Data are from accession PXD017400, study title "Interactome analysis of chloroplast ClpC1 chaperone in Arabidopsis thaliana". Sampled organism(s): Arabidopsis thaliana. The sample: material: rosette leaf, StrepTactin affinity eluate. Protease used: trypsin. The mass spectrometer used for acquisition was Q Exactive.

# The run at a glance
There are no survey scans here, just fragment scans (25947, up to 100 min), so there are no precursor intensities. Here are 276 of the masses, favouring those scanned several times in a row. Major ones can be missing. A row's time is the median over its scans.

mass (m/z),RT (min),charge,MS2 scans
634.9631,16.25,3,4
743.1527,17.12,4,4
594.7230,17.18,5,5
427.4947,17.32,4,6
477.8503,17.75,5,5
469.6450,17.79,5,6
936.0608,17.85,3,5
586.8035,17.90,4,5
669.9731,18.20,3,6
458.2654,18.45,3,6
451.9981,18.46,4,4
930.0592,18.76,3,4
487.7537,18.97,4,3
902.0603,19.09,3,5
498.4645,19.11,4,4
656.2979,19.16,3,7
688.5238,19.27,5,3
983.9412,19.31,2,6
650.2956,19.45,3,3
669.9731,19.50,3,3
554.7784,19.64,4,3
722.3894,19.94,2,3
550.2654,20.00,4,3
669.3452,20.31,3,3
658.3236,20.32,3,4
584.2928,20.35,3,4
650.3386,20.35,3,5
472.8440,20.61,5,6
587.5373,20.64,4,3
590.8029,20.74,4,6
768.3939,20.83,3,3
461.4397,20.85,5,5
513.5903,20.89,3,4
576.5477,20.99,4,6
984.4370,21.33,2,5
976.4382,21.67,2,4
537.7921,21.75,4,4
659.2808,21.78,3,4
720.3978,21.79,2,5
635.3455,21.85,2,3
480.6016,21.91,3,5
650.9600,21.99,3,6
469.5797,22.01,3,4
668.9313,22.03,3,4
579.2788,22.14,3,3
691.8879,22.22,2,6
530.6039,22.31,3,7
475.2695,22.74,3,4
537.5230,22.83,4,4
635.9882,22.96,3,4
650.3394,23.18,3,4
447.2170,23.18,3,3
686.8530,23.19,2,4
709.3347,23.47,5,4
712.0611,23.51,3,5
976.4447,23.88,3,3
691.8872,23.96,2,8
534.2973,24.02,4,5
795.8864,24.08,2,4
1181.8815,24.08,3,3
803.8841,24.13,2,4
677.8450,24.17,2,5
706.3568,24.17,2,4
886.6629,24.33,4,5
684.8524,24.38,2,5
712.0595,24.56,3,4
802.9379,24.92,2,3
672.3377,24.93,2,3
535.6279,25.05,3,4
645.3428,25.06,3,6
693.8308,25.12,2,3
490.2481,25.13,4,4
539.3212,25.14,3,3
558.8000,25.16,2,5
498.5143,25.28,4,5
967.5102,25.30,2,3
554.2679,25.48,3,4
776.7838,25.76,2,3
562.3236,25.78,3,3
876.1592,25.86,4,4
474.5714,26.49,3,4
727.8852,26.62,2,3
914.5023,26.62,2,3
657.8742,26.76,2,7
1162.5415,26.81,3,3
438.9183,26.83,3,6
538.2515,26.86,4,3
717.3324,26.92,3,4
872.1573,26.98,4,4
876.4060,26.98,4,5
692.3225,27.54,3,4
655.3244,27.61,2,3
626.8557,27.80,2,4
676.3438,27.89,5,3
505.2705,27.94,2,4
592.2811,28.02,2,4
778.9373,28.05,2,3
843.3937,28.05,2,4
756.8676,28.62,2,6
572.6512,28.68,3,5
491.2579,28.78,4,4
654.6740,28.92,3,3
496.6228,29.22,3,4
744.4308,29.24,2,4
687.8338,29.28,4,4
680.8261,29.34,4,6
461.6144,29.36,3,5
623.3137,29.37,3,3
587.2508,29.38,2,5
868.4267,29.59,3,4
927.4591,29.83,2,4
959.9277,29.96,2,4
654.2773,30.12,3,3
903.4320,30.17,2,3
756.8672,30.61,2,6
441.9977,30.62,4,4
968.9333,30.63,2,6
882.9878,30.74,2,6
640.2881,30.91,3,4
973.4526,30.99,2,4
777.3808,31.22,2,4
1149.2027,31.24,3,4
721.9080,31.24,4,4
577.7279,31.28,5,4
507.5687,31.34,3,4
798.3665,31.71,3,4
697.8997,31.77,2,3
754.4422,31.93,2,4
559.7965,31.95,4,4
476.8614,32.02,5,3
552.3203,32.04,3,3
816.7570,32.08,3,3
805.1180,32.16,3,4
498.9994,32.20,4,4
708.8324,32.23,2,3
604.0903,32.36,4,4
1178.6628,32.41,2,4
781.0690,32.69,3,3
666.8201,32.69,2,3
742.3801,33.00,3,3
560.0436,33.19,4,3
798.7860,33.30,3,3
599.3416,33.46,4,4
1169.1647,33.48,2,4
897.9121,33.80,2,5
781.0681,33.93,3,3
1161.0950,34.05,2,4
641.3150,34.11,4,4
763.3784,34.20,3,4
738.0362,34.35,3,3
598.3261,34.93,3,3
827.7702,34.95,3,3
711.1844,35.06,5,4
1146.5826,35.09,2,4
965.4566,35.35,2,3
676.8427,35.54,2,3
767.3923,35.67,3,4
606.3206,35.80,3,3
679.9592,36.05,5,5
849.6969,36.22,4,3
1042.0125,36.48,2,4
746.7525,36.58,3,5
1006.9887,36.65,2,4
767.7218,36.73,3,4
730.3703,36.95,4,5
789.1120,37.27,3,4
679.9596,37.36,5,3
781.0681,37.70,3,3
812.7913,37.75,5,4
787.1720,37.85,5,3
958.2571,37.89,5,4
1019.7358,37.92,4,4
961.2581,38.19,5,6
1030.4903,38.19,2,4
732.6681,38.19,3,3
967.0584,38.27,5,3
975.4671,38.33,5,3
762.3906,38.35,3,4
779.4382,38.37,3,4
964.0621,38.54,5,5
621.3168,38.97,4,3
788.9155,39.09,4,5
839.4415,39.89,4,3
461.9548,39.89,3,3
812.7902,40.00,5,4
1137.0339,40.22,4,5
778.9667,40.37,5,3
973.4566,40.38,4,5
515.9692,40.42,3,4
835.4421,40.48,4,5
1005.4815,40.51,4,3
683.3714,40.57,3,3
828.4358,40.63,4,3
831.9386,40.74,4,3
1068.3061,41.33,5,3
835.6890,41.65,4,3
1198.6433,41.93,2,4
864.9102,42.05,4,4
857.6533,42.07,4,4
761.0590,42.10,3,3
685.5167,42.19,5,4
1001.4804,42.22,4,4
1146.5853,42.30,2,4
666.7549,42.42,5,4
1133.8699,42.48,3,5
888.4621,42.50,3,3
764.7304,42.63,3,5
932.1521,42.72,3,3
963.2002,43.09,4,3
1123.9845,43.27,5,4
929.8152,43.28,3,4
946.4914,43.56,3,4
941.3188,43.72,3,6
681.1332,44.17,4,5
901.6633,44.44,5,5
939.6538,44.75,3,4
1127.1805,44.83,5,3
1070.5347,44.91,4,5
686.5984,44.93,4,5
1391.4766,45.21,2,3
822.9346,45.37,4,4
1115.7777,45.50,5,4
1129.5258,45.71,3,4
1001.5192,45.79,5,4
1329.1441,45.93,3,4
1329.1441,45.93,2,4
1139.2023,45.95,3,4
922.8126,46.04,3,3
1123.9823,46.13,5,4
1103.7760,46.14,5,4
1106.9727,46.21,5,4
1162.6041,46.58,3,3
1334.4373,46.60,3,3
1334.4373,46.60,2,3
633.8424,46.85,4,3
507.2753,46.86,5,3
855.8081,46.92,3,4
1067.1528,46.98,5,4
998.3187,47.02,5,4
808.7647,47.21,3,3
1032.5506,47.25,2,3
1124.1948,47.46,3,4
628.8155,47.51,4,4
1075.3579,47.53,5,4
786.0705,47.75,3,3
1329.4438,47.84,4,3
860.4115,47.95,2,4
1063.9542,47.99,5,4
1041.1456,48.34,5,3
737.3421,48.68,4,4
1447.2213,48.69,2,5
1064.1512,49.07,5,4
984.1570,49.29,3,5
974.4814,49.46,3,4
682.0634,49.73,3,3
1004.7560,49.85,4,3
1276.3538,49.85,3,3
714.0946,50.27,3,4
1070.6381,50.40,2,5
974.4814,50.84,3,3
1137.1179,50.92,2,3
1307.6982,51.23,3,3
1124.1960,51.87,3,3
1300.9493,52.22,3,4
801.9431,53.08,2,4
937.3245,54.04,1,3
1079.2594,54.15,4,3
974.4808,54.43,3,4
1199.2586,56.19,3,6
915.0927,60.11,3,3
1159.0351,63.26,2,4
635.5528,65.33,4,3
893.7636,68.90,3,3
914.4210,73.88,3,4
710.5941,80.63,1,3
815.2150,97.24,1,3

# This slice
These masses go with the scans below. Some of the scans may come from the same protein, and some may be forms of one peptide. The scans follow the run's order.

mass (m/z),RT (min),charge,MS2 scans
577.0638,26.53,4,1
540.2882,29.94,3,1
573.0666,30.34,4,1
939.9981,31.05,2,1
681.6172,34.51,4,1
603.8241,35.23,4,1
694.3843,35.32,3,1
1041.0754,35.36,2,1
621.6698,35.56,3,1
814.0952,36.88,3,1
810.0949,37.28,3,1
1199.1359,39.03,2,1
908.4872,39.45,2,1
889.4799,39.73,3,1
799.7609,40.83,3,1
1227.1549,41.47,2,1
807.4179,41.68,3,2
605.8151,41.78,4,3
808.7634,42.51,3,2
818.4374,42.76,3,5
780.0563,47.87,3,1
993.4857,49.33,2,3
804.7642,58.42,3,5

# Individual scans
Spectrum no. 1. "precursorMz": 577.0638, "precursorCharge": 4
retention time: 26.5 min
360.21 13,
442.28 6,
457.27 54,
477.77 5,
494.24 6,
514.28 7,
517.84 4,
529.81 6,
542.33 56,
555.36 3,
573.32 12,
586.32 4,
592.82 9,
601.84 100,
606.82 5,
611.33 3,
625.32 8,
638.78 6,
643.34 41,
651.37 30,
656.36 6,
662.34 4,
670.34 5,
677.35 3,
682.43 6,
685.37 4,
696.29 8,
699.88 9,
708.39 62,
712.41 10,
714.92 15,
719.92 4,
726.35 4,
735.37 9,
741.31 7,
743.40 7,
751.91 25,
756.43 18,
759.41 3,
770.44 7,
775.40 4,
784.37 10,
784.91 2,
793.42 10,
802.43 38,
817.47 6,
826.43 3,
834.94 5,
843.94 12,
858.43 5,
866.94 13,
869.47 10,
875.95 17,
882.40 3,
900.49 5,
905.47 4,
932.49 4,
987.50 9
Assignments:
m/z 529.81: y9^2+
m/z 573.32: y10^2+ +S
m/z 601.84: y11^2+ +G
m/z 651.37: y12^2+ +V
m/z 708.39: y13^2+ +N
m/z 751.91: y14^2+ +S
m/z 802.43: y15^2+ +T
m/z 875.95: y16^2+ +M(ox)
m/z 932.49: y17^2+ +I
m/z 555.36: b5
m/z 592.82: y11-18^2+
m/z 699.88: y13-17^2+
m/z 743.40: y14-17^2+
m/z 793.42: y15-18^2+
m/z 866.94: y16-18^2+
m/z 900.49: y17-64^2+
m/z 685.37: b6-17
m/z 987.50: b9-17
Shortlist: {"NTLLIM(ox)TSNVGSSVIEK(cam)GGRR": 0.50, "NTLLIM(ox)TSNVGSSVIE(cam)KGGRR": 0.20, "something unlisted": 0.30}
The doubt is over which residue is modified.
Protein: Chaperone protein ClpC1, chloroplastic (CLPC1, Q9FI56) (or a close relative), if the peptide is right

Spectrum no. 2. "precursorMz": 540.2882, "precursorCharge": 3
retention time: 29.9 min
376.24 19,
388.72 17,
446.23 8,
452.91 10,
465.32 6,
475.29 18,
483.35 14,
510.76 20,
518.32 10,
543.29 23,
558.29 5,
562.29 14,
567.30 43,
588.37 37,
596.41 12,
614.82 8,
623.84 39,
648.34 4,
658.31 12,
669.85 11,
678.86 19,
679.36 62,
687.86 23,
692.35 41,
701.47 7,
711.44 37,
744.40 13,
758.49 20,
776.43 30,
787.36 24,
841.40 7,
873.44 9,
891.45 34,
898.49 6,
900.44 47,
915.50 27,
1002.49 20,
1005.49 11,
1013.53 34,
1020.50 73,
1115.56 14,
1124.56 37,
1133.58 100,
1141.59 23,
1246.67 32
Assignments:
m/z 776.43: y7
m/z 388.72: y7^2+
m/z 891.45: y8 +D
m/z 446.23: y8^2+
m/z 1020.50: y9 +E
m/z 510.76: y9^2+
m/z 1133.58: y10 +L
m/z 567.30: y10^2+
m/z 1246.67: y11 +I
m/z 623.84: y11^2+
m/z 687.86: y12^2+ +Q
m/z 744.40: y13^2+ +L
m/z 900.44: b8
m/z 873.44: y8-18
m/z 1002.49: y9-18
m/z 1115.56: y10-18
m/z 558.29: y10-18^2+
m/z 614.82: y11-18^2+
m/z 678.86: y12-18^2+
m/z 679.36: y12-17^2+
Shortlist: {"MLQILEDGRLTDSK": 0.99}
Protein: Chaperone protein ClpC1, chloroplastic (CLPC1, Q9FI56) (or a close relative)

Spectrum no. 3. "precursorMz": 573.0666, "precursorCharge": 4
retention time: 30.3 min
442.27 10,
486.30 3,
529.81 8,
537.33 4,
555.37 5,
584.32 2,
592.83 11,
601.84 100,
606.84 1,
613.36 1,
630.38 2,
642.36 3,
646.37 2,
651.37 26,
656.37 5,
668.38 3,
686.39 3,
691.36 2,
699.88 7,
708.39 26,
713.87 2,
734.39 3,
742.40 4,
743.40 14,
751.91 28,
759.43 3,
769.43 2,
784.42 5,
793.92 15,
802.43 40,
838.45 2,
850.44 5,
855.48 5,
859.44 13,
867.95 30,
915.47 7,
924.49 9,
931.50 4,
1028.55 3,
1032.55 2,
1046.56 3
Assignments:
m/z 630.38: y5
m/z 759.43: y6 +E
m/z 486.30: y8^2+ +VI
m/z 529.81: y9^2+ +S
m/z 601.84: y11^2+ +GS
m/z 651.37: y12^2+ +V
m/z 708.39: y13^2+ +N
m/z 751.91: y14^2+ +S
m/z 802.43: y15^2+ +T
m/z 867.95: y16^2+ +M
m/z 924.49: y17^2+ +I
m/z 442.27: b4
m/z 686.39: b6 +IM
m/z 613.36: y5-17
m/z 742.40: y6-17
m/z 855.48: y7-17
m/z 592.83: y11-18^2+
m/z 642.36: y12-18^2+
m/z 699.88: y13-17^2+
m/z 743.40: y14-17^2+
m/z 793.92: y15-17^2+
m/z 859.44: y16-17^2+
m/z 668.38: b6-18
m/z 769.43: b7-18
Shortlist: {"NTLLIMTSNVGSSVIEK(cam)GGRR": 0.65, "NTLLIMTSNVGSSVIE(cam)KGGRR": 0.05, "something unlisted": 0.30}
The doubt is over which residue is modified.
Protein: Chaperone protein ClpC1, chloroplastic (CLPC1, Q9FI56) (or a close relative), if the peptide is right

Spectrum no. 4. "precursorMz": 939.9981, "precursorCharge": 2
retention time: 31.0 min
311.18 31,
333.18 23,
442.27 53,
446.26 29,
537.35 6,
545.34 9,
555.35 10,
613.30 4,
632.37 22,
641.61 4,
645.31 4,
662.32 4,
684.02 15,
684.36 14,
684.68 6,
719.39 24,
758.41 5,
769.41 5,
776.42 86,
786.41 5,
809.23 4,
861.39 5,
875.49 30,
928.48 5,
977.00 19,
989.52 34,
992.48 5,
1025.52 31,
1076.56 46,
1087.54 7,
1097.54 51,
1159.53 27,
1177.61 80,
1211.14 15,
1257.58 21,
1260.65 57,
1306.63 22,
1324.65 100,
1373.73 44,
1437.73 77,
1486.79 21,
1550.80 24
Assignments:
m/z 446.26: y3 +IE(cam)K
m/z 632.37: y5 +SV
m/z 719.39: y6 +S
m/z 776.42: y7 +G
m/z 875.49: y8 +V
m/z 989.52: y9 +N
m/z 1076.56: y10 +S
m/z 1177.61: y11 +T
m/z 1324.65: y12 +M(ox)
m/z 1437.73: y13 +I
m/z 1550.80: y14 +L
m/z 442.27: b4
m/z 555.35: b5 +I
m/z 758.41: y7-18
m/z 1260.65: y12-64
m/z 1306.63: y12-18
m/z 1373.73: y13-64
m/z 311.18: b3-18
m/z 786.41: b7-17
Shortlist: {"NTLLIM(ox)TSNVGSSVIE(cam)K": 0.60, "NTLLIM(ox)TSNVGSSVIEK(cam)": 0.15, "something unlisted": 0.25}
The doubt is over which residue is modified.
Protein: Chaperone protein ClpC1, chloroplastic (CLPC1, Q9FI56) (or a close relative), if the peptide is right

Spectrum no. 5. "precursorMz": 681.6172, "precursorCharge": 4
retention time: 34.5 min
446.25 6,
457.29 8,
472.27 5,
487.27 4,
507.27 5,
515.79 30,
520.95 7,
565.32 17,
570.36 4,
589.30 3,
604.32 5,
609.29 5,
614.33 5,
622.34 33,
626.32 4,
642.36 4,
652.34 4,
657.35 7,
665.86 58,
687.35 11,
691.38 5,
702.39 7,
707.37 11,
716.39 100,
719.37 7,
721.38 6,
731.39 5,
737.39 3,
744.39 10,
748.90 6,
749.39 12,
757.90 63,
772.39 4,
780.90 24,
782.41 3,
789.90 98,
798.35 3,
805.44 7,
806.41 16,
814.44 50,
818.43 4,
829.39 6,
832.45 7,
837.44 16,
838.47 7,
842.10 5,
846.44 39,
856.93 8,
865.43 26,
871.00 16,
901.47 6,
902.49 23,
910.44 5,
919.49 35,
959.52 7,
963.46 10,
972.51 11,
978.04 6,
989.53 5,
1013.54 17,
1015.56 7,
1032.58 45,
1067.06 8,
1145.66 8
Assignments:
m/z 902.49: y8
m/z 989.53: y9 +S
m/z 846.44: y16^2+
m/z 959.52: y18^2+ +LL
m/z 1067.06: y20^2+ +NT
m/z 806.41: b7
m/z 919.49: b8 +L
m/z 1032.58: b9 +L
m/z 1145.66: b10 +I
m/z 789.90: b14^2+
m/z 972.51: y9-17
m/z 837.44: y16-18^2+
m/z 687.35: b6-18
m/z 901.47: b8-18
m/z 1015.56: b9-17
m/z 780.90: b14-18^2+
Shortlist: {"TVDFKNTLLIMTSNVGSSVIEK(cam)GGR": 0.20, "TVDFKNTLLIM(cam)TSNVGSSVIEKGGR": 0.10, "TVDFKNTLLIMTSNVGSSVIE(cam)KGGR": 0.10, "something unlisted": 0.60}
The doubt is over which residue is modified.
Protein: Chaperone protein ClpC1, chloroplastic (CLPC1, Q9FI56) (or a close relative), if the peptide is right

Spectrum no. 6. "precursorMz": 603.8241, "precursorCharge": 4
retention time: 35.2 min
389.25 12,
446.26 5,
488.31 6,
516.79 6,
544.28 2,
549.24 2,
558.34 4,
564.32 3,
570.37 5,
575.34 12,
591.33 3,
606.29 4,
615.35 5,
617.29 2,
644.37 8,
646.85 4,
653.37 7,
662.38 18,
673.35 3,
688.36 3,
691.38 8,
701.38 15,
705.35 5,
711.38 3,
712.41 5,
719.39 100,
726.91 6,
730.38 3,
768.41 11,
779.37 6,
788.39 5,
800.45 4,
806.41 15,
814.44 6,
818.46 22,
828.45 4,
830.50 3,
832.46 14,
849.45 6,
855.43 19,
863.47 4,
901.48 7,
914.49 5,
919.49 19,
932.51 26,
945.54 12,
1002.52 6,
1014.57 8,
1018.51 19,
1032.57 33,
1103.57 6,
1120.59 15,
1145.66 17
Assignments:
m/z 389.25: y3 +IEK
m/z 488.31: y4 +V
m/z 575.34: y5 +S
m/z 662.38: y6 +S
m/z 719.39: y7 +G
m/z 818.46: y8 +V
m/z 932.51: y9 +N
m/z 1120.59: y11 +TS
m/z 705.35: b6
m/z 806.41: b7 +T
m/z 919.49: b8 +L
m/z 1032.57: b9 +L
m/z 516.79: b9^2+
m/z 1145.66: b10 +I
m/z 646.85: b11^2+ +M(ox)
m/z 644.37: y6-18
m/z 701.38: y7-18
m/z 800.45: y8-18
m/z 914.49: y9-18
m/z 1002.52: y10-17
m/z 1103.57: y11-17
m/z 788.39: b7-18
m/z 901.48: b8-18
m/z 1014.57: b9-18
m/z 564.32: b10-18^2+
Shortlist: {"TVDFKNTLLIM(ox)TSNVGSSVIEK": 0.99}
Protein: Chaperone protein ClpC1, chloroplastic (CLPC1, Q9FI56) (or a close relative)

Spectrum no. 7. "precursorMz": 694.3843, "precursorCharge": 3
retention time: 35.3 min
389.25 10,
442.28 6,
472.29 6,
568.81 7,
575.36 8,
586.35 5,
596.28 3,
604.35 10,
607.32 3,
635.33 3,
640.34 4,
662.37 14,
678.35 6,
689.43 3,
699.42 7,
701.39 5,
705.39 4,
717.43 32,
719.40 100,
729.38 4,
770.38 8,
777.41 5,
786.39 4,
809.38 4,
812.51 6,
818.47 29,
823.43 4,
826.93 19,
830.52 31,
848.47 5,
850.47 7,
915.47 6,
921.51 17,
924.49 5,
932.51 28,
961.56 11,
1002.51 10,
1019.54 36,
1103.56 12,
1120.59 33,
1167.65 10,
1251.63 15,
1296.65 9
Compared with scan 6, this peptide measures about 331.14 Da lighter. Shared peaks include scan 6's y3, y6, y7, y8, y9 and y11.
Assignments:
m/z 389.25: y3 +IEK
m/z 662.37: y6 +SSV
m/z 719.40: y7 +G
m/z 818.47: y8 +V
m/z 932.51: y9 +N
m/z 1019.54: y10 +S
m/z 1120.59: y11 +T
m/z 1251.63: y12 +M
m/z 604.35: b5
m/z 717.43: b6 +L
m/z 830.52: b7 +I
m/z 961.56: b8 +M
m/z 701.39: y7-18
m/z 1002.51: y10-17
m/z 1103.56: y11-17
m/z 699.42: b6-18
m/z 812.51: b7-18
m/z 472.29: b8-18^2+
m/z 689.43: a6
Shortlist: {"FKNTLLIMTSNVGSSVIEK": 0.99}
Protein: Chaperone protein ClpC1, chloroplastic (CLPC1, Q9FI56) (or a close relative)

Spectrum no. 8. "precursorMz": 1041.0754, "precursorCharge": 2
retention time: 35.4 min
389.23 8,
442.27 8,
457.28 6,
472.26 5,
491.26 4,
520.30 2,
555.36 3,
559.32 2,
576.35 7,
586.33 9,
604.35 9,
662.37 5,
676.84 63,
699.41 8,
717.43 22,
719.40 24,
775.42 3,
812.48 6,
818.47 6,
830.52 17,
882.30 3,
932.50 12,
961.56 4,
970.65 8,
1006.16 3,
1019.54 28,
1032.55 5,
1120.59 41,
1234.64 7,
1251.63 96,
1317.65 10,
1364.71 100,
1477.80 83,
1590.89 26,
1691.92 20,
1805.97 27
Same neutral mass as scan 7, in a different charge state and at about the same time. The peaks in common include scan 7's y3, y6, y7, y8, y9, y10, y11 and y12.
Assignments:
m/z 389.23: y3 +IEK
m/z 662.37: y6 +SSV
m/z 719.40: y7 +G
m/z 818.47: y8 +V
m/z 932.50: y9 +N
m/z 1019.54: y10 +S
m/z 1120.59: y11 +T
m/z 1251.63: y12 +M
m/z 1364.71: y13 +I
m/z 1477.80: y14 +L
m/z 1590.89: y15 +L
m/z 1691.92: y16 +T
m/z 491.26: b4
m/z 604.35: b5 +L
m/z 717.43: b6 +L
m/z 830.52: b7 +I
m/z 961.56: b8 +M
m/z 1805.97: b17
m/z 586.33: b5-18
m/z 699.41: b6-18
m/z 576.35: a5
m/z 1032.55: precursor-17^2+
m/z 457.28: internal-KNTL
Shortlist: {"FKNTLLIMTSNVGSSVIEK": 0.99}
Protein: Chaperone protein ClpC1, chloroplastic (CLPC1, Q9FI56) (or a close relative)

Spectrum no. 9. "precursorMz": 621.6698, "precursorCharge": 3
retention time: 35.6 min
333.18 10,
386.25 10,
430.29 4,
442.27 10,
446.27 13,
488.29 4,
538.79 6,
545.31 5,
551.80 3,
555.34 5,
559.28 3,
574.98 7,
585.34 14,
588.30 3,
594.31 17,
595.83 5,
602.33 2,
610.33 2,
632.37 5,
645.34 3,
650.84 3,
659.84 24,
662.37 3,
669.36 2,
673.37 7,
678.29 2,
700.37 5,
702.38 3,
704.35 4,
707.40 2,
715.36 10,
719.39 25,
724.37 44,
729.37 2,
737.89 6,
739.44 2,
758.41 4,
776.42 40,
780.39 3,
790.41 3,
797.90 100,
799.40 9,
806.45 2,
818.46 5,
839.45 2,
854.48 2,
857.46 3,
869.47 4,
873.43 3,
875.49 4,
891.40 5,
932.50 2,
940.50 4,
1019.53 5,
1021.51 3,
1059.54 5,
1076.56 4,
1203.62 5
Assignments:
m/z 333.18: y2 +E(cam)K
m/z 446.27: y3 +I
m/z 632.37: y5 +SV
m/z 719.39: y6 +S
m/z 776.42: y7 +G
m/z 875.49: y8 +V
m/z 1076.56: y10 +SN
m/z 538.79: y10^2+
m/z 442.27: b4
m/z 555.34: b5 +I
m/z 702.38: y6-17
m/z 758.41: y7-18
m/z 1059.54: y10-17
m/z 669.36: b6-17
m/z 857.46: b8-17
Shortlist: {"NTLLIMTSNVGSSVIE(cam)K": 0.60, "NTLLIMTSNVGSSVIEK(cam)": 0.15, "something unlisted": 0.25}
The doubt is over which residue is modified.
Protein: Chaperone protein ClpC1, chloroplastic (CLPC1, Q9FI56) (or a close relative), if the peptide is right

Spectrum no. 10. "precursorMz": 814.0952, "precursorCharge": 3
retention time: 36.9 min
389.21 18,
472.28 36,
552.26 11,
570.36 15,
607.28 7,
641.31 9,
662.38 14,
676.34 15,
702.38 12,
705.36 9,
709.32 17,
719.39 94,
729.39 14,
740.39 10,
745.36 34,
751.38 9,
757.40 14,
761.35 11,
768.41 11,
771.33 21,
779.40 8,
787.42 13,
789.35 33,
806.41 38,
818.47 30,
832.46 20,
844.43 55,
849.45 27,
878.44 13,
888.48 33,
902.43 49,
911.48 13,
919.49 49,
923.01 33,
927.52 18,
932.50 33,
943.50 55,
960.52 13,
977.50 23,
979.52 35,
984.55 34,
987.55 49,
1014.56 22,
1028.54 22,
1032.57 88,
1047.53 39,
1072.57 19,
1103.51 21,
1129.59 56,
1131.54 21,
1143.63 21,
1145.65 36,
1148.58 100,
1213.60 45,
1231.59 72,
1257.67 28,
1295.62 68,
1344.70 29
Against scan 6, this peptide measures about 28.00 Da heavier. Shared peaks include scan 6's b7, b8, b9, b10, y6, y7, y8 and y9. Moved by the same mass: that scan's y11 to 1148.58.
Assignments:
m/z 662.38: y6
m/z 719.39: y7 +G
m/z 818.47: y8 +V
m/z 932.50: y9 +N
m/z 1047.53: y10 +S(fo)
m/z 1148.58: y11 +T
m/z 1295.62: y12 +M(ox)
m/z 705.36: b6
m/z 806.41: b7 +T
m/z 919.49: b8 +L
m/z 1032.57: b9 +L
m/z 1145.65: b10 +I
m/z 702.38: y7-17
m/z 1344.70: y13-64
m/z 1014.56: b9-18
Shortlist: {"TVDFKNTLLIM(ox)TS(fo)NVGSSVIEK": 0.85, "something unlisted": 0.15}
Protein: Chaperone protein ClpC1, chloroplastic (CLPC1, Q9FI56) (or a close relative)

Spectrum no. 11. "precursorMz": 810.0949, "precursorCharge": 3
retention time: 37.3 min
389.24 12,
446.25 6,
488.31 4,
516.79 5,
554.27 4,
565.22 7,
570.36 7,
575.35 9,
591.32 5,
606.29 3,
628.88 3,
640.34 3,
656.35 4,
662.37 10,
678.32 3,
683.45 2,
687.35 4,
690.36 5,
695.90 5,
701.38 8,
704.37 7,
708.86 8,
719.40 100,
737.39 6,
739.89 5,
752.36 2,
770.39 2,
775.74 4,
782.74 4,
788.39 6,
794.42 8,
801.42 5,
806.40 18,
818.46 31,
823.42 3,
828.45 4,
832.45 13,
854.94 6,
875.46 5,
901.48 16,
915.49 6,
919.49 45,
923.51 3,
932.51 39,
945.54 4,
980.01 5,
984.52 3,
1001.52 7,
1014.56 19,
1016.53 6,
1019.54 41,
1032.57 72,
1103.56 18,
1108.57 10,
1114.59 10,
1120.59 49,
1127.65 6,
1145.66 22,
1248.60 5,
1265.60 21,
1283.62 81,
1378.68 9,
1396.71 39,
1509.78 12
Relative to scan 6, the neutral mass is about 16.00 Da heavier. Shared peaks include that scan's y3, y4, y5, y6, y7, y8, y9 and y11.
Assignments:
m/z 389.24: y3 +IEK
m/z 488.31: y4 +V
m/z 575.35: y5 +S
m/z 662.37: y6 +S
m/z 719.40: y7 +G
m/z 818.46: y8 +V
m/z 932.51: y9 +N
m/z 1019.54: y10 +S
m/z 1120.59: y11 +T
m/z 1283.62: y12 +M(diox)
m/z 1396.71: y13 +I
m/z 1509.78: y14 +L
m/z 1114.59: y20^2+
m/z 806.40: b7
m/z 919.49: b8 +L
m/z 1032.57: b9 +L
m/z 516.79: b9^2+
m/z 1145.66: b10 +I
m/z 701.38: y7-18
m/z 1001.52: y10-18
m/z 1103.56: y11-17
m/z 1265.60: y12-18
m/z 687.35: b6-18
m/z 788.39: b7-18
m/z 901.48: b8-18
m/z 1014.56: b9-18
m/z 1127.65: b10-18
m/z 739.89: b13-18^2+
Shortlist: {"TVDFKNTLLIM(diox)TSNVGSSVIEK": 0.90}
Protein: Chaperone protein ClpC1, chloroplastic (CLPC1, Q9FI56) (or a close relative)

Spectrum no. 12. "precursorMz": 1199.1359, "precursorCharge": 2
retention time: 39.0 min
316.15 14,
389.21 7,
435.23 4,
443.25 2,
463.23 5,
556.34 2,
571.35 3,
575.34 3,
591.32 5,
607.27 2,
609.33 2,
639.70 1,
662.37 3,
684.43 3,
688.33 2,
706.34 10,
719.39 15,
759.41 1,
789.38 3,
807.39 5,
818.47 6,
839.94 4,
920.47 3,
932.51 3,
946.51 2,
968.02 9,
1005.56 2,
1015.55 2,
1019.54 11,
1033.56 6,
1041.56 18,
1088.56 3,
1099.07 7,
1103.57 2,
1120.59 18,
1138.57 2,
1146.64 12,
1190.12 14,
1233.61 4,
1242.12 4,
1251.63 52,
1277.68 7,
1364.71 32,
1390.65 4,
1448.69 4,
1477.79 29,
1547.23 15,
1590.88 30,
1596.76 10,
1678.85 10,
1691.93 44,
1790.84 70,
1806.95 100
Compared with scan 6, the neutral mass is about 15.01 Da lighter. Shared peaks include that scan's y5, y6, y7, y8, y9 and y11.
Assignments:
m/z 575.34: y5
m/z 662.37: y6 +S
m/z 719.39: y7 +G
m/z 818.47: y8 +V
m/z 932.51: y9 +N
m/z 1019.54: y10 +S
m/z 1120.59: y11 +T
m/z 1251.63: y12 +M
m/z 1364.71: y13 +I
m/z 1477.79: y14 +L
m/z 1590.88: y15 +L
m/z 1691.93: y16 +T
m/z 1806.95: y17 +N(deam)
m/z 968.02: y18^2+ +K
m/z 1041.56: y19^2+ +F
m/z 1099.07: y20^2+ +D
m/z 316.15: b3 +TVD
m/z 591.32: b5 +FK
m/z 706.34: b6 +N(deam)
m/z 807.39: b7 +T
m/z 920.47: b8 +L
m/z 1033.56: b9 +L
m/z 1146.64: b10 +I
m/z 1277.68: b11 +M
m/z 839.94: b15^2+
m/z 1233.61: y12-18
m/z 688.33: b6-18
m/z 789.38: b7-18
m/z 1015.55: b9-18
m/z 1005.56: a9
m/z 1190.12: precursor-18^2+
m/z 443.25: internal-N(deam)TLL
Shortlist: {"TVDFKN(deam)TLLIMTSNVGSSVIEK": 0.99}
Protein: Chaperone protein ClpC1, chloroplastic (CLPC1, Q9FI56) (or a close relative)

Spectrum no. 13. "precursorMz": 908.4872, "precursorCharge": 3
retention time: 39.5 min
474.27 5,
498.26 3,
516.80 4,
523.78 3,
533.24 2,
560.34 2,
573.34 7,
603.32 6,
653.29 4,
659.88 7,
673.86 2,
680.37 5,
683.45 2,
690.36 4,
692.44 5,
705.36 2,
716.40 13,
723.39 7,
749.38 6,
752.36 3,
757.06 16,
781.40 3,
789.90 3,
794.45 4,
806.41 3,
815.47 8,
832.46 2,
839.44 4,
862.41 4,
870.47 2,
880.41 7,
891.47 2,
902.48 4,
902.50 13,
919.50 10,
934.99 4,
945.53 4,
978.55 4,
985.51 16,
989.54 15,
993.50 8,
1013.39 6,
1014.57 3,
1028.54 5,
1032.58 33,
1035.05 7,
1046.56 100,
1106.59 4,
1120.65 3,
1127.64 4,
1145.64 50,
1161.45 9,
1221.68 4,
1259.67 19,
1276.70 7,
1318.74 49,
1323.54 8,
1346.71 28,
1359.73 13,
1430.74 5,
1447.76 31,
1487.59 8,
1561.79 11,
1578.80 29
Relative to scan 11, this peptide measures about 295.18 Da heavier. Recurring here: that scan's b7, b8, b9, b9^2+ and b10.
Assignments:
m/z 474.27: y4
m/z 603.32: y5 +E
m/z 716.40: y6 +I
m/z 815.47: y7 +V
m/z 902.50: y8 +S
m/z 989.54: y9 +S
m/z 1046.56: y10 +G
m/z 523.78: y10^2+
m/z 1259.67: y12 +NV
m/z 1346.71: y13 +S
m/z 673.86: y13^2+
m/z 1447.76: y14 +T
m/z 789.90: y15^2+ +M
m/z 705.36: b6
m/z 806.41: b7 +T
m/z 919.50: b8 +L
m/z 1032.58: b9 +L
m/z 516.80: b9^2+
m/z 1145.64: b10 +I
m/z 573.34: b10^2+
m/z 1276.70: b11 +M
m/z 1578.80: b14 +TSN
m/z 839.44: b15^2+ +V
m/z 1028.54: y10-18
m/z 1430.74: y14-17
m/z 1014.57: b9-18
m/z 1127.64: b10-18
m/z 1359.73: b12-18
m/z 680.37: b12-18^2+
m/z 1561.79: b14-17
m/z 781.40: b14-17^2+
m/z 902.48: precursor-18^3+
Shortlist: {"TVDFKNTLLIMTSNVGSSVIEK(cam)GGR": 0.65, "something unlisted": 0.35}
Protein: Chaperone protein ClpC1, chloroplastic (CLPC1, Q9FI56) (or a close relative), if the peptide is right

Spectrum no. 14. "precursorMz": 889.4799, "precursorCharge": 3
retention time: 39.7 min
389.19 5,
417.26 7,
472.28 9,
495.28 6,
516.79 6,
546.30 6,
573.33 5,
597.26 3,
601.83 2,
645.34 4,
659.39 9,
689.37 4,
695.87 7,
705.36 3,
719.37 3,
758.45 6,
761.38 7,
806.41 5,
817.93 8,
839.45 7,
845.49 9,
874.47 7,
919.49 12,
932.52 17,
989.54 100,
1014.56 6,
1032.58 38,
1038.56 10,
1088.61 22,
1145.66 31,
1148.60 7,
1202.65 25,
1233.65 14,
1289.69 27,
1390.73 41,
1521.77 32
Against scan 11, the neutral mass is about 238.16 Da heavier. Shared peaks include scan 11's b7, b8, b9, b9^2+ and b10. Shifted by that mass, divided by the ion's charge: that scan's y12 to 1521.77 (y15 here), y20^2+ to 1233.65 (y23^2+ here).
Assignments:
m/z 417.26: y4
m/z 546.30: y5 +E
m/z 659.39: y6 +I
m/z 758.45: y7 +V
m/z 845.49: y8 +S
m/z 932.52: y9 +S
m/z 989.54: y10 +G
m/z 495.28: y10^2+
m/z 1088.61: y11 +V
m/z 1202.65: y12 +N
m/z 601.83: y12^2+
m/z 1289.69: y13 +S
m/z 645.34: y13^2+
m/z 1390.73: y14 +T
m/z 695.87: y14^2+
m/z 1521.77: y15 +M
m/z 761.38: y15^2+
m/z 817.93: y16^2+ +I
m/z 874.47: y17^2+ +L
m/z 1038.56: y20^2+ +NTL
m/z 1233.65: y23^2+ +DFK
m/z 705.36: b6
m/z 806.41: b7 +T
m/z 919.49: b8 +L
m/z 1032.58: b9 +L
m/z 516.79: b9^2+
m/z 1145.66: b10 +I
m/z 573.33: b10^2+
m/z 689.37: b12^2+ +MT
m/z 839.45: b15^2+ +SNV
m/z 1014.56: b9-18
Shortlist: {"TVDFKNTLLIMTSNVGSSVIEKGGR": 0.99}
Protein: Chaperone protein ClpC1, chloroplastic (CLPC1, Q9FI56) (or a close relative)

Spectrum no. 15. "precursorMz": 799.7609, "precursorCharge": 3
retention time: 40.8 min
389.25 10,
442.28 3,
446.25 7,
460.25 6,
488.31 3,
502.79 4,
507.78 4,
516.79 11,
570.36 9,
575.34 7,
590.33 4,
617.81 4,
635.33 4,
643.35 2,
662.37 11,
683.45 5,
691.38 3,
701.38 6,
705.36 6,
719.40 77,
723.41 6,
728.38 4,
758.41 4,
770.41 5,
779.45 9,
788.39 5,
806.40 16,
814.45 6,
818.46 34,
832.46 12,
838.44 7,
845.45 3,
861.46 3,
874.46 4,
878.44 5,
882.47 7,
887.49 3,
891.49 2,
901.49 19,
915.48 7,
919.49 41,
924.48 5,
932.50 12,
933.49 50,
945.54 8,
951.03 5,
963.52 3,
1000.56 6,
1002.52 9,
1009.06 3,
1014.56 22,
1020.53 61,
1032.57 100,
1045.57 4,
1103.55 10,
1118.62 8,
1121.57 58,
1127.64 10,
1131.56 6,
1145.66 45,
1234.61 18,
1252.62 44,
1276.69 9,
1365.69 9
Same neutral mass as scan 12, at another charge, but 2 min later. A modification may sit on another residue here, which would move the fragments between the two sites. The peaks in common include scan 12's y5, y6, y7 and y8.
Assignments:
m/z 389.25: y3 +IEK
m/z 488.31: y4 +V
m/z 575.34: y5 +S
m/z 662.37: y6 +S
m/z 719.40: y7 +G
m/z 818.46: y8 +V
m/z 933.49: y9 +N(deam)
m/z 1020.53: y10 +S
m/z 1121.57: y11 +T
m/z 1252.62: y12 +M
m/z 1365.69: y13 +I
m/z 705.36: b6
m/z 806.40: b7 +T
m/z 919.49: b8 +L
m/z 460.25: b8^2+
m/z 1032.57: b9 +L
m/z 516.79: b9^2+
m/z 1145.66: b10 +I
m/z 1276.69: b11 +M
m/z 701.38: y7-18
m/z 915.48: y9-18
m/z 1002.52: y10-18
m/z 1103.55: y11-18
m/z 1234.61: y12-18
m/z 617.81: y12-18^2+
m/z 838.44: y16-17^2+
m/z 788.39: b7-18
m/z 901.49: b8-18
m/z 1014.56: b9-18
m/z 507.78: b9-18^2+
m/z 1127.64: b10-18
Shortlist: {"TVDFKNTLLIMTSN(deam)VGSSVIEK": 0.98}
Protein: Chaperone protein ClpC1, chloroplastic (CLPC1, Q9FI56) (or a close relative)

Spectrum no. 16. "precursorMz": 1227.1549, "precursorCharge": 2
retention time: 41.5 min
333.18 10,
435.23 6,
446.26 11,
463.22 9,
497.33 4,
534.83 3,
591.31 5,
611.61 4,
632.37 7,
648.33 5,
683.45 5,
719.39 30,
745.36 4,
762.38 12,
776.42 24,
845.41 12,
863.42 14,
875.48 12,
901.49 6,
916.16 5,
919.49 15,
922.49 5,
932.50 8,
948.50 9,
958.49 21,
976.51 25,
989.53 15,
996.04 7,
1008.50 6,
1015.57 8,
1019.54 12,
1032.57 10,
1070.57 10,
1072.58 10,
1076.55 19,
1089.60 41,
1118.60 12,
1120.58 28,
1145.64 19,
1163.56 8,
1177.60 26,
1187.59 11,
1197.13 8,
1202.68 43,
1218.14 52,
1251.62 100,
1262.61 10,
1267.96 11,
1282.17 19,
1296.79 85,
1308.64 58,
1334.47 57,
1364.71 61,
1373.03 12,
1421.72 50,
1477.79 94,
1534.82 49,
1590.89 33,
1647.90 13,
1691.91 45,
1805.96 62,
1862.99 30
Against scan 11, this peptide measures about 25.03 Da heavier. Shared peaks include that scan's y7, y9, y10 and y11.
Assignments:
m/z 719.39: y7
m/z 932.50: y9 +NV
m/z 1019.54: y10 +S
m/z 1120.58: y11 +T
m/z 1251.62: y12 +M
m/z 1364.71: y13 +I
m/z 1477.79: y14 +L
m/z 1590.89: y15 +L
m/z 1691.91: y16 +T
m/z 1805.96: y17 +N
m/z 996.04: y18^2+ +K(cam)
m/z 463.22: b4
m/z 648.33: b5 +K(cam)
m/z 762.38: b6 +N
m/z 863.42: b7 +T
m/z 976.51: b8 +L
m/z 1089.60: b9 +L
m/z 1202.68: b10 +I
m/z 1118.60: y20-17^2+
m/z 745.36: b6-17
m/z 845.41: b7-18
m/z 958.49: b8-18
m/z 1072.58: b9-17
m/z 1218.14: precursor-18^2+
Shortlist: {"TVDFK(cam)NTLLIMTSNVGSSVIEK": 0.75, "something unlisted": 0.25}
Protein: Chaperone protein ClpC1, chloroplastic (CLPC1, Q9FI56) (or a close relative), if the peptide is right

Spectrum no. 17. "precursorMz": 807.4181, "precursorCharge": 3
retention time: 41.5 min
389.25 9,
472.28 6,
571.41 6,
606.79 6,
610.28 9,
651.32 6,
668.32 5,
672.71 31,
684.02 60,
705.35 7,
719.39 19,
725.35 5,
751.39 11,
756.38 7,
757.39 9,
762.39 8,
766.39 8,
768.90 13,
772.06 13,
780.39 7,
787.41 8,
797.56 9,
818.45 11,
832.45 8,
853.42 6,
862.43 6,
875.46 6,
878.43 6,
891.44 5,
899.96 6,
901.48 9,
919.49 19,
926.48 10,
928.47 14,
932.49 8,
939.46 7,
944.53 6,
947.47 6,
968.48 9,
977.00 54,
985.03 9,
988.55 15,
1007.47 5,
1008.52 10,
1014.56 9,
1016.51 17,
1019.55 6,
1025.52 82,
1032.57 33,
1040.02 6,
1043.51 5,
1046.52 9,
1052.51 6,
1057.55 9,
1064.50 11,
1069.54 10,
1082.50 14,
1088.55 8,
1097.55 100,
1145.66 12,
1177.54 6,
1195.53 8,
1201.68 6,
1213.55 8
Assignments: nothing assigned
Shortlist: unassigned

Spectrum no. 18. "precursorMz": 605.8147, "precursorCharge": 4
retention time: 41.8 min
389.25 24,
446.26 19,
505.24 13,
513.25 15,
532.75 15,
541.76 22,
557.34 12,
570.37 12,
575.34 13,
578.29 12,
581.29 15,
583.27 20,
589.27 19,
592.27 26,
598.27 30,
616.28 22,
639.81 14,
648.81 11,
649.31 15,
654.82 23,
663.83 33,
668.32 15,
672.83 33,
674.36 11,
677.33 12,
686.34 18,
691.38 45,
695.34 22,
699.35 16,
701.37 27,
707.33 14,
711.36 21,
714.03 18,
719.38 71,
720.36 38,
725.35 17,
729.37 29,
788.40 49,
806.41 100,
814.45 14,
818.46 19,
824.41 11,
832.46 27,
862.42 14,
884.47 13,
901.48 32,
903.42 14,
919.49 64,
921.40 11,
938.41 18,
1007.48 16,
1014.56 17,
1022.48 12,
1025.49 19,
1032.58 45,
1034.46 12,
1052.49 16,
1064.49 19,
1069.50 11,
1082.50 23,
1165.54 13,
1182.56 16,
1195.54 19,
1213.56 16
Assignments: nothing assigned
Shortlist: unknown

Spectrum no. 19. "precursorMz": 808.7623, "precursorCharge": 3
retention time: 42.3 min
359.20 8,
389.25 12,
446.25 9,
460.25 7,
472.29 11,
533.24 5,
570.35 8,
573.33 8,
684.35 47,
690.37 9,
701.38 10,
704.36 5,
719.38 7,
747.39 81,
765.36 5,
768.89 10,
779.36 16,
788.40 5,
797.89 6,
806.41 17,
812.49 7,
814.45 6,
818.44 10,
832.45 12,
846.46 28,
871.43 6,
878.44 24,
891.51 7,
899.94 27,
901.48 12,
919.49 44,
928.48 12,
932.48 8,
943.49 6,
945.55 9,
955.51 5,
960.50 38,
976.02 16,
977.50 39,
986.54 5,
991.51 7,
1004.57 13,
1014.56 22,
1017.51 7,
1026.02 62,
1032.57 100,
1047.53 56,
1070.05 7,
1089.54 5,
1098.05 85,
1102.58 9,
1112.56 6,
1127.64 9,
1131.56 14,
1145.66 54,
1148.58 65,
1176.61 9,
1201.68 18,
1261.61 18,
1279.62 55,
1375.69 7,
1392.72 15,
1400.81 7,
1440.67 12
Assignments:
m/z 690.37: y6
m/z 747.39: y7 +G
m/z 846.46: y8 +V
m/z 960.50: y9 +N
m/z 1047.53: y10 +S
m/z 1148.58: y11 +T
m/z 1279.62: y12 +M
m/z 1392.72: y13 +I
m/z 806.41: b7
m/z 919.49: b8 +L
m/z 460.25: b8^2+
m/z 1032.57: b9 +L
m/z 1145.66: b10 +I
m/z 573.33: b10^2+
m/z 943.49: y9-17
m/z 1131.56: y11-17
m/z 1261.61: y12-18
m/z 1375.69: y13-17
m/z 788.40: b7-18
m/z 901.48: b8-18
m/z 1014.56: b9-18
m/z 1127.64: b10-18
Shortlist: {"TVDFKNTLLIMTSNVGS(fo)SVIEK": 0.20, "TVDFKNTLLIMTSNVGSS(fo)VIEK": 0.20, "something unlisted": 0.60}
The doubt is over which residue is modified.
Protein: Chaperone protein ClpC1, chloroplastic (CLPC1, Q9FI56) (or a close relative), if the peptide is right

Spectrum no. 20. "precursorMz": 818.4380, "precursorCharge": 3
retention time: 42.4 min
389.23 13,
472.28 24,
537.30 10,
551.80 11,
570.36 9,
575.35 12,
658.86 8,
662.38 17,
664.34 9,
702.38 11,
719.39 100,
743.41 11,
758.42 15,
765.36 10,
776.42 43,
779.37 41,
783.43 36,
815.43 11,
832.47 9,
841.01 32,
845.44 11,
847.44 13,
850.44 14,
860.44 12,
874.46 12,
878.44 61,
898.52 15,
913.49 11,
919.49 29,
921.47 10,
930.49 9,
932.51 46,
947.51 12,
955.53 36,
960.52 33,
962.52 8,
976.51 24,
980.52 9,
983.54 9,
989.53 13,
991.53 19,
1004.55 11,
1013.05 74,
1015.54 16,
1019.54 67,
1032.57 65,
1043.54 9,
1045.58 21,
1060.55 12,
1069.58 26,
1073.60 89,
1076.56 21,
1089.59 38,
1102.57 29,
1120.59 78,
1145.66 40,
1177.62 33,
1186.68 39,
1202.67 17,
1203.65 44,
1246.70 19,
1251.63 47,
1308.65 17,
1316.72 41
Assignments:
m/z 662.38: y6
m/z 719.39: y7 +G
m/z 932.51: y9 +NV
m/z 1019.54: y10 +S
m/z 1120.59: y11 +T
m/z 1308.65: y12 +M(cam)
m/z 1069.58: y19^2+
m/z 919.49: b8
m/z 1032.57: b9 +L
m/z 1145.66: b10 +I
m/z 1089.59: b20^2+
m/z 1102.57: y11-18
m/z 551.80: y11-18^2+
m/z 1015.54: b9-17
Shortlist: {"TVDFKNTLLIM(cam)TSNVGSSVIEK": 0.45, "TVDFK(cam)NTLLIMTSNVGSSVIEK": 0.25, "something unlisted": 0.30}
The doubt is over which residue is modified.
Protein: Chaperone protein ClpC1, chloroplastic (CLPC1, Q9FI56) (or a close relative), if the peptide is right

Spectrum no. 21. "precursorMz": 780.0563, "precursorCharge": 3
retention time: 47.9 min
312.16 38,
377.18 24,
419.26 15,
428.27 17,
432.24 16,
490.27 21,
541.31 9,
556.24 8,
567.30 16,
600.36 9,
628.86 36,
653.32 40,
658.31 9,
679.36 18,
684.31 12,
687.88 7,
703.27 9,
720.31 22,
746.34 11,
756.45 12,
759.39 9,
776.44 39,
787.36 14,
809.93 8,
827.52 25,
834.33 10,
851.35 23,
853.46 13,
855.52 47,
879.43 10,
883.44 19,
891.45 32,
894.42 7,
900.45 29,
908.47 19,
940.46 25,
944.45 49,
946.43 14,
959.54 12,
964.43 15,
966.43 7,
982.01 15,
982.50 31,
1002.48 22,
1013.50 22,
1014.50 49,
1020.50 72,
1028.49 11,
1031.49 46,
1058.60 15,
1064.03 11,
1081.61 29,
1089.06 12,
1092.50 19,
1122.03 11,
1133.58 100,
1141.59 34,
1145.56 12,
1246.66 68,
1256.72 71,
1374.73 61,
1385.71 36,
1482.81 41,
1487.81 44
Compared with scan 2, the neutral mass is about 719.30 Da heavier. Recurring here: scan 2's y7, y8, y9, y10, y10^2+ and y11.
Assignments:
m/z 776.44: y7
m/z 891.45: y8 +D
m/z 1020.50: y9 +E
m/z 1133.58: y10 +L
m/z 567.30: y10^2+
m/z 1246.66: y11 +I
m/z 1374.73: y12 +Q
m/z 1487.81: y13 +L
m/z 809.93: y14^2+ +M
m/z 883.44: y15^2+ +M(ox)
m/z 940.46: y16^2+ +N
m/z 312.16: b3 +PDV
m/z 720.31: b6 +FNM(ox)
m/z 851.35: b7 +M
m/z 964.43: b8 +L
m/z 1092.50: b9 +Q
m/z 759.39: y7-17
m/z 1002.48: y9-18
m/z 679.36: y12-17^2+
m/z 908.47: y16-64^2+
m/z 556.24: b5-17
m/z 703.27: b6-17
m/z 834.33: b7-17
m/z 946.43: b8-18
m/z 1028.49: b9-64
m/z 879.43: b15-18^2+
Shortlist: {"PDVFNM(ox)MLQILEDGRLTDSK": 0.99}
Protein: Chaperone protein ClpC1, chloroplastic (CLPC1, Q9FI56) (or a close relative)

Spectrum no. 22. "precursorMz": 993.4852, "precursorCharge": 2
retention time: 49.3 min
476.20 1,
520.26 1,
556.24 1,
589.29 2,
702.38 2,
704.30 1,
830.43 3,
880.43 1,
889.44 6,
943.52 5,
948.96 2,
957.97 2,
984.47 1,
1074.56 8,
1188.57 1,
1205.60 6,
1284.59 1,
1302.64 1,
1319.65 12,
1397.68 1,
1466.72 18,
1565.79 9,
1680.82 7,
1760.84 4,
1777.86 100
Assignments:
m/z 589.29: y5
m/z 702.38: y6 +I
m/z 830.43: y7 +Q
m/z 943.52: y8 +L
m/z 1074.56: y9 +M
m/z 1205.60: y10 +M
m/z 1319.65: y11 +N
m/z 1466.72: y12 +F
m/z 1565.79: y13 +V
m/z 1680.82: y14 +D
m/z 1777.86: y15 +P
m/z 889.44: y15^2+
m/z 957.97: y16^2+ +H
m/z 520.26: b5
m/z 1284.59: b11
m/z 1397.68: b12 +I
m/z 1188.57: y10-17
m/z 1760.84: y15-17
m/z 880.43: y15-18^2+
m/z 948.96: y16-18^2+
m/z 984.47: precursor-18^2+
Shortlist: {"AHPDVFNMMLQILEDGR": 0.99}
Protein: Chaperone protein ClpC1, chloroplastic (CLPC1, Q9FI56) (or a close relative)

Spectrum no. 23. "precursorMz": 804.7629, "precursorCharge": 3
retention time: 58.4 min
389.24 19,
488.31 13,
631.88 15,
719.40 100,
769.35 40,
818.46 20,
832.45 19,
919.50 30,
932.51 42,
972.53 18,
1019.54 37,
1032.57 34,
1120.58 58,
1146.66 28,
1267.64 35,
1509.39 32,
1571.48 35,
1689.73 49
Same neutral mass as scan 6, at another charge, but 23 min later. Shared peaks include that scan's b8, b9, y3, y4, y7, y8, y9 and y11.
Assignments:
m/z 389.24: y3 +IEK
m/z 488.31: y4 +V
m/z 719.40: y7 +GSS
m/z 818.46: y8 +V
m/z 932.51: y9 +N
m/z 1019.54: y10 +S
m/z 1120.58: y11 +T
m/z 1267.64: y12 +M(ox)
m/z 919.50: b8
m/z 1032.57: b9 +L
Shortlist: {"TVDFKNTLLIM(ox)TSNVGSSVIEK": 0.90}
Protein: Chaperone protein ClpC1, chloroplastic (CLPC1, Q9FI56) (or a close relative)

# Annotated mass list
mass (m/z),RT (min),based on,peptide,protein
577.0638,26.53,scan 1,NTLLIM(ox)TSNVGSSVIEK(cam)GGRR (uncertain),"CLPC1 (or a close relative), if the peptide is right"
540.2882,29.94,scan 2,MLQILEDGRLTDSK,CLPC1 (or a close relative)
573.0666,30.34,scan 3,NTLLIMTSNVGSSVIEK(cam)GGRR (uncertain),"CLPC1 (or a close relative), if the peptide is right"
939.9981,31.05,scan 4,NTLLIM(ox)TSNVGSSVIE(cam)K (uncertain),"CLPC1 (or a close relative), if the peptide is right"
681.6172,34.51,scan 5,TVDFKNTLLIMTSNVGSSVIEK(cam)GGR (only a guess),"CLPC1 (or a close relative), if the peptide is right"
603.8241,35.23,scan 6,TVDFKNTLLIM(ox)TSNVGSSVIEK,CLPC1 (or a close relative)
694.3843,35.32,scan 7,FKNTLLIMTSNVGSSVIEK,CLPC1 (or a close relative)
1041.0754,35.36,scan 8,FKNTLLIMTSNVGSSVIEK,CLPC1 (or a close relative)
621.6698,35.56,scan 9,NTLLIMTSNVGSSVIE(cam)K (uncertain),"CLPC1 (or a close relative), if the peptide is right"
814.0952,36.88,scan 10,TVDFKNTLLIM(ox)TS(fo)NVGSSVIEK,CLPC1 (or a close relative)
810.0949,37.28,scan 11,TVDFKNTLLIM(diox)TSNVGSSVIEK,CLPC1 (or a close relative)
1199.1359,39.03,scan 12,TVDFKN(deam)TLLIMTSNVGSSVIEK,CLPC1 (or a close relative)
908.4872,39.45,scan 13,TVDFKNTLLIMTSNVGSSVIEK(cam)GGR (uncertain),"CLPC1 (or a close relative), if the peptide is right"
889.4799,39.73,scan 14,TVDFKNTLLIMTSNVGSSVIEKGGR,CLPC1 (or a close relative)
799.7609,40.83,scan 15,TVDFKNTLLIMTSN(deam)VGSSVIEK,CLPC1 (or a close relative)
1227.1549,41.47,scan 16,TVDFK(cam)NTLLIMTSNVGSSVIEK (uncertain),"CLPC1 (or a close relative), if the peptide is right"
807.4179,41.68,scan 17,unlabelled,-
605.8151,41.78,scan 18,unlabelled,-
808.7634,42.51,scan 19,TVDFKNTLLIMTSNVGS(fo)SVIEK (only a guess),"CLPC1 (or a close relative), if the peptide is right"
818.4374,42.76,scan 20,TVDFKNTLLIM(cam)TSNVGSSVIEK (only a guess),"CLPC1 (or a close relative), if the peptide is right"
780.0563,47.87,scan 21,PDVFNM(ox)MLQILEDGRLTDSK,CLPC1 (or a close relative)
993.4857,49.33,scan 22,AHPDVFNMMLQILEDGR,CLPC1 (or a close relative)
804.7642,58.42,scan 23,TVDFKNTLLIM(ox)TSNVGSSVIEK,CLPC1 (or a close relative)

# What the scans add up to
- Scans 2, 6, 7, 8, 10, 11, 12, 14, 15, 21, 22 and 23: 6 peptides of Chaperone protein ClpC1, chloroplastic (CLPC1, Q9FI56). These scans cover residues 722-743 and 746-770 of its 929 residues. Each could also come from a close relative. Scans 1, 3, 4, 5, 9, 13, 16, 19 and 20 may belong here too.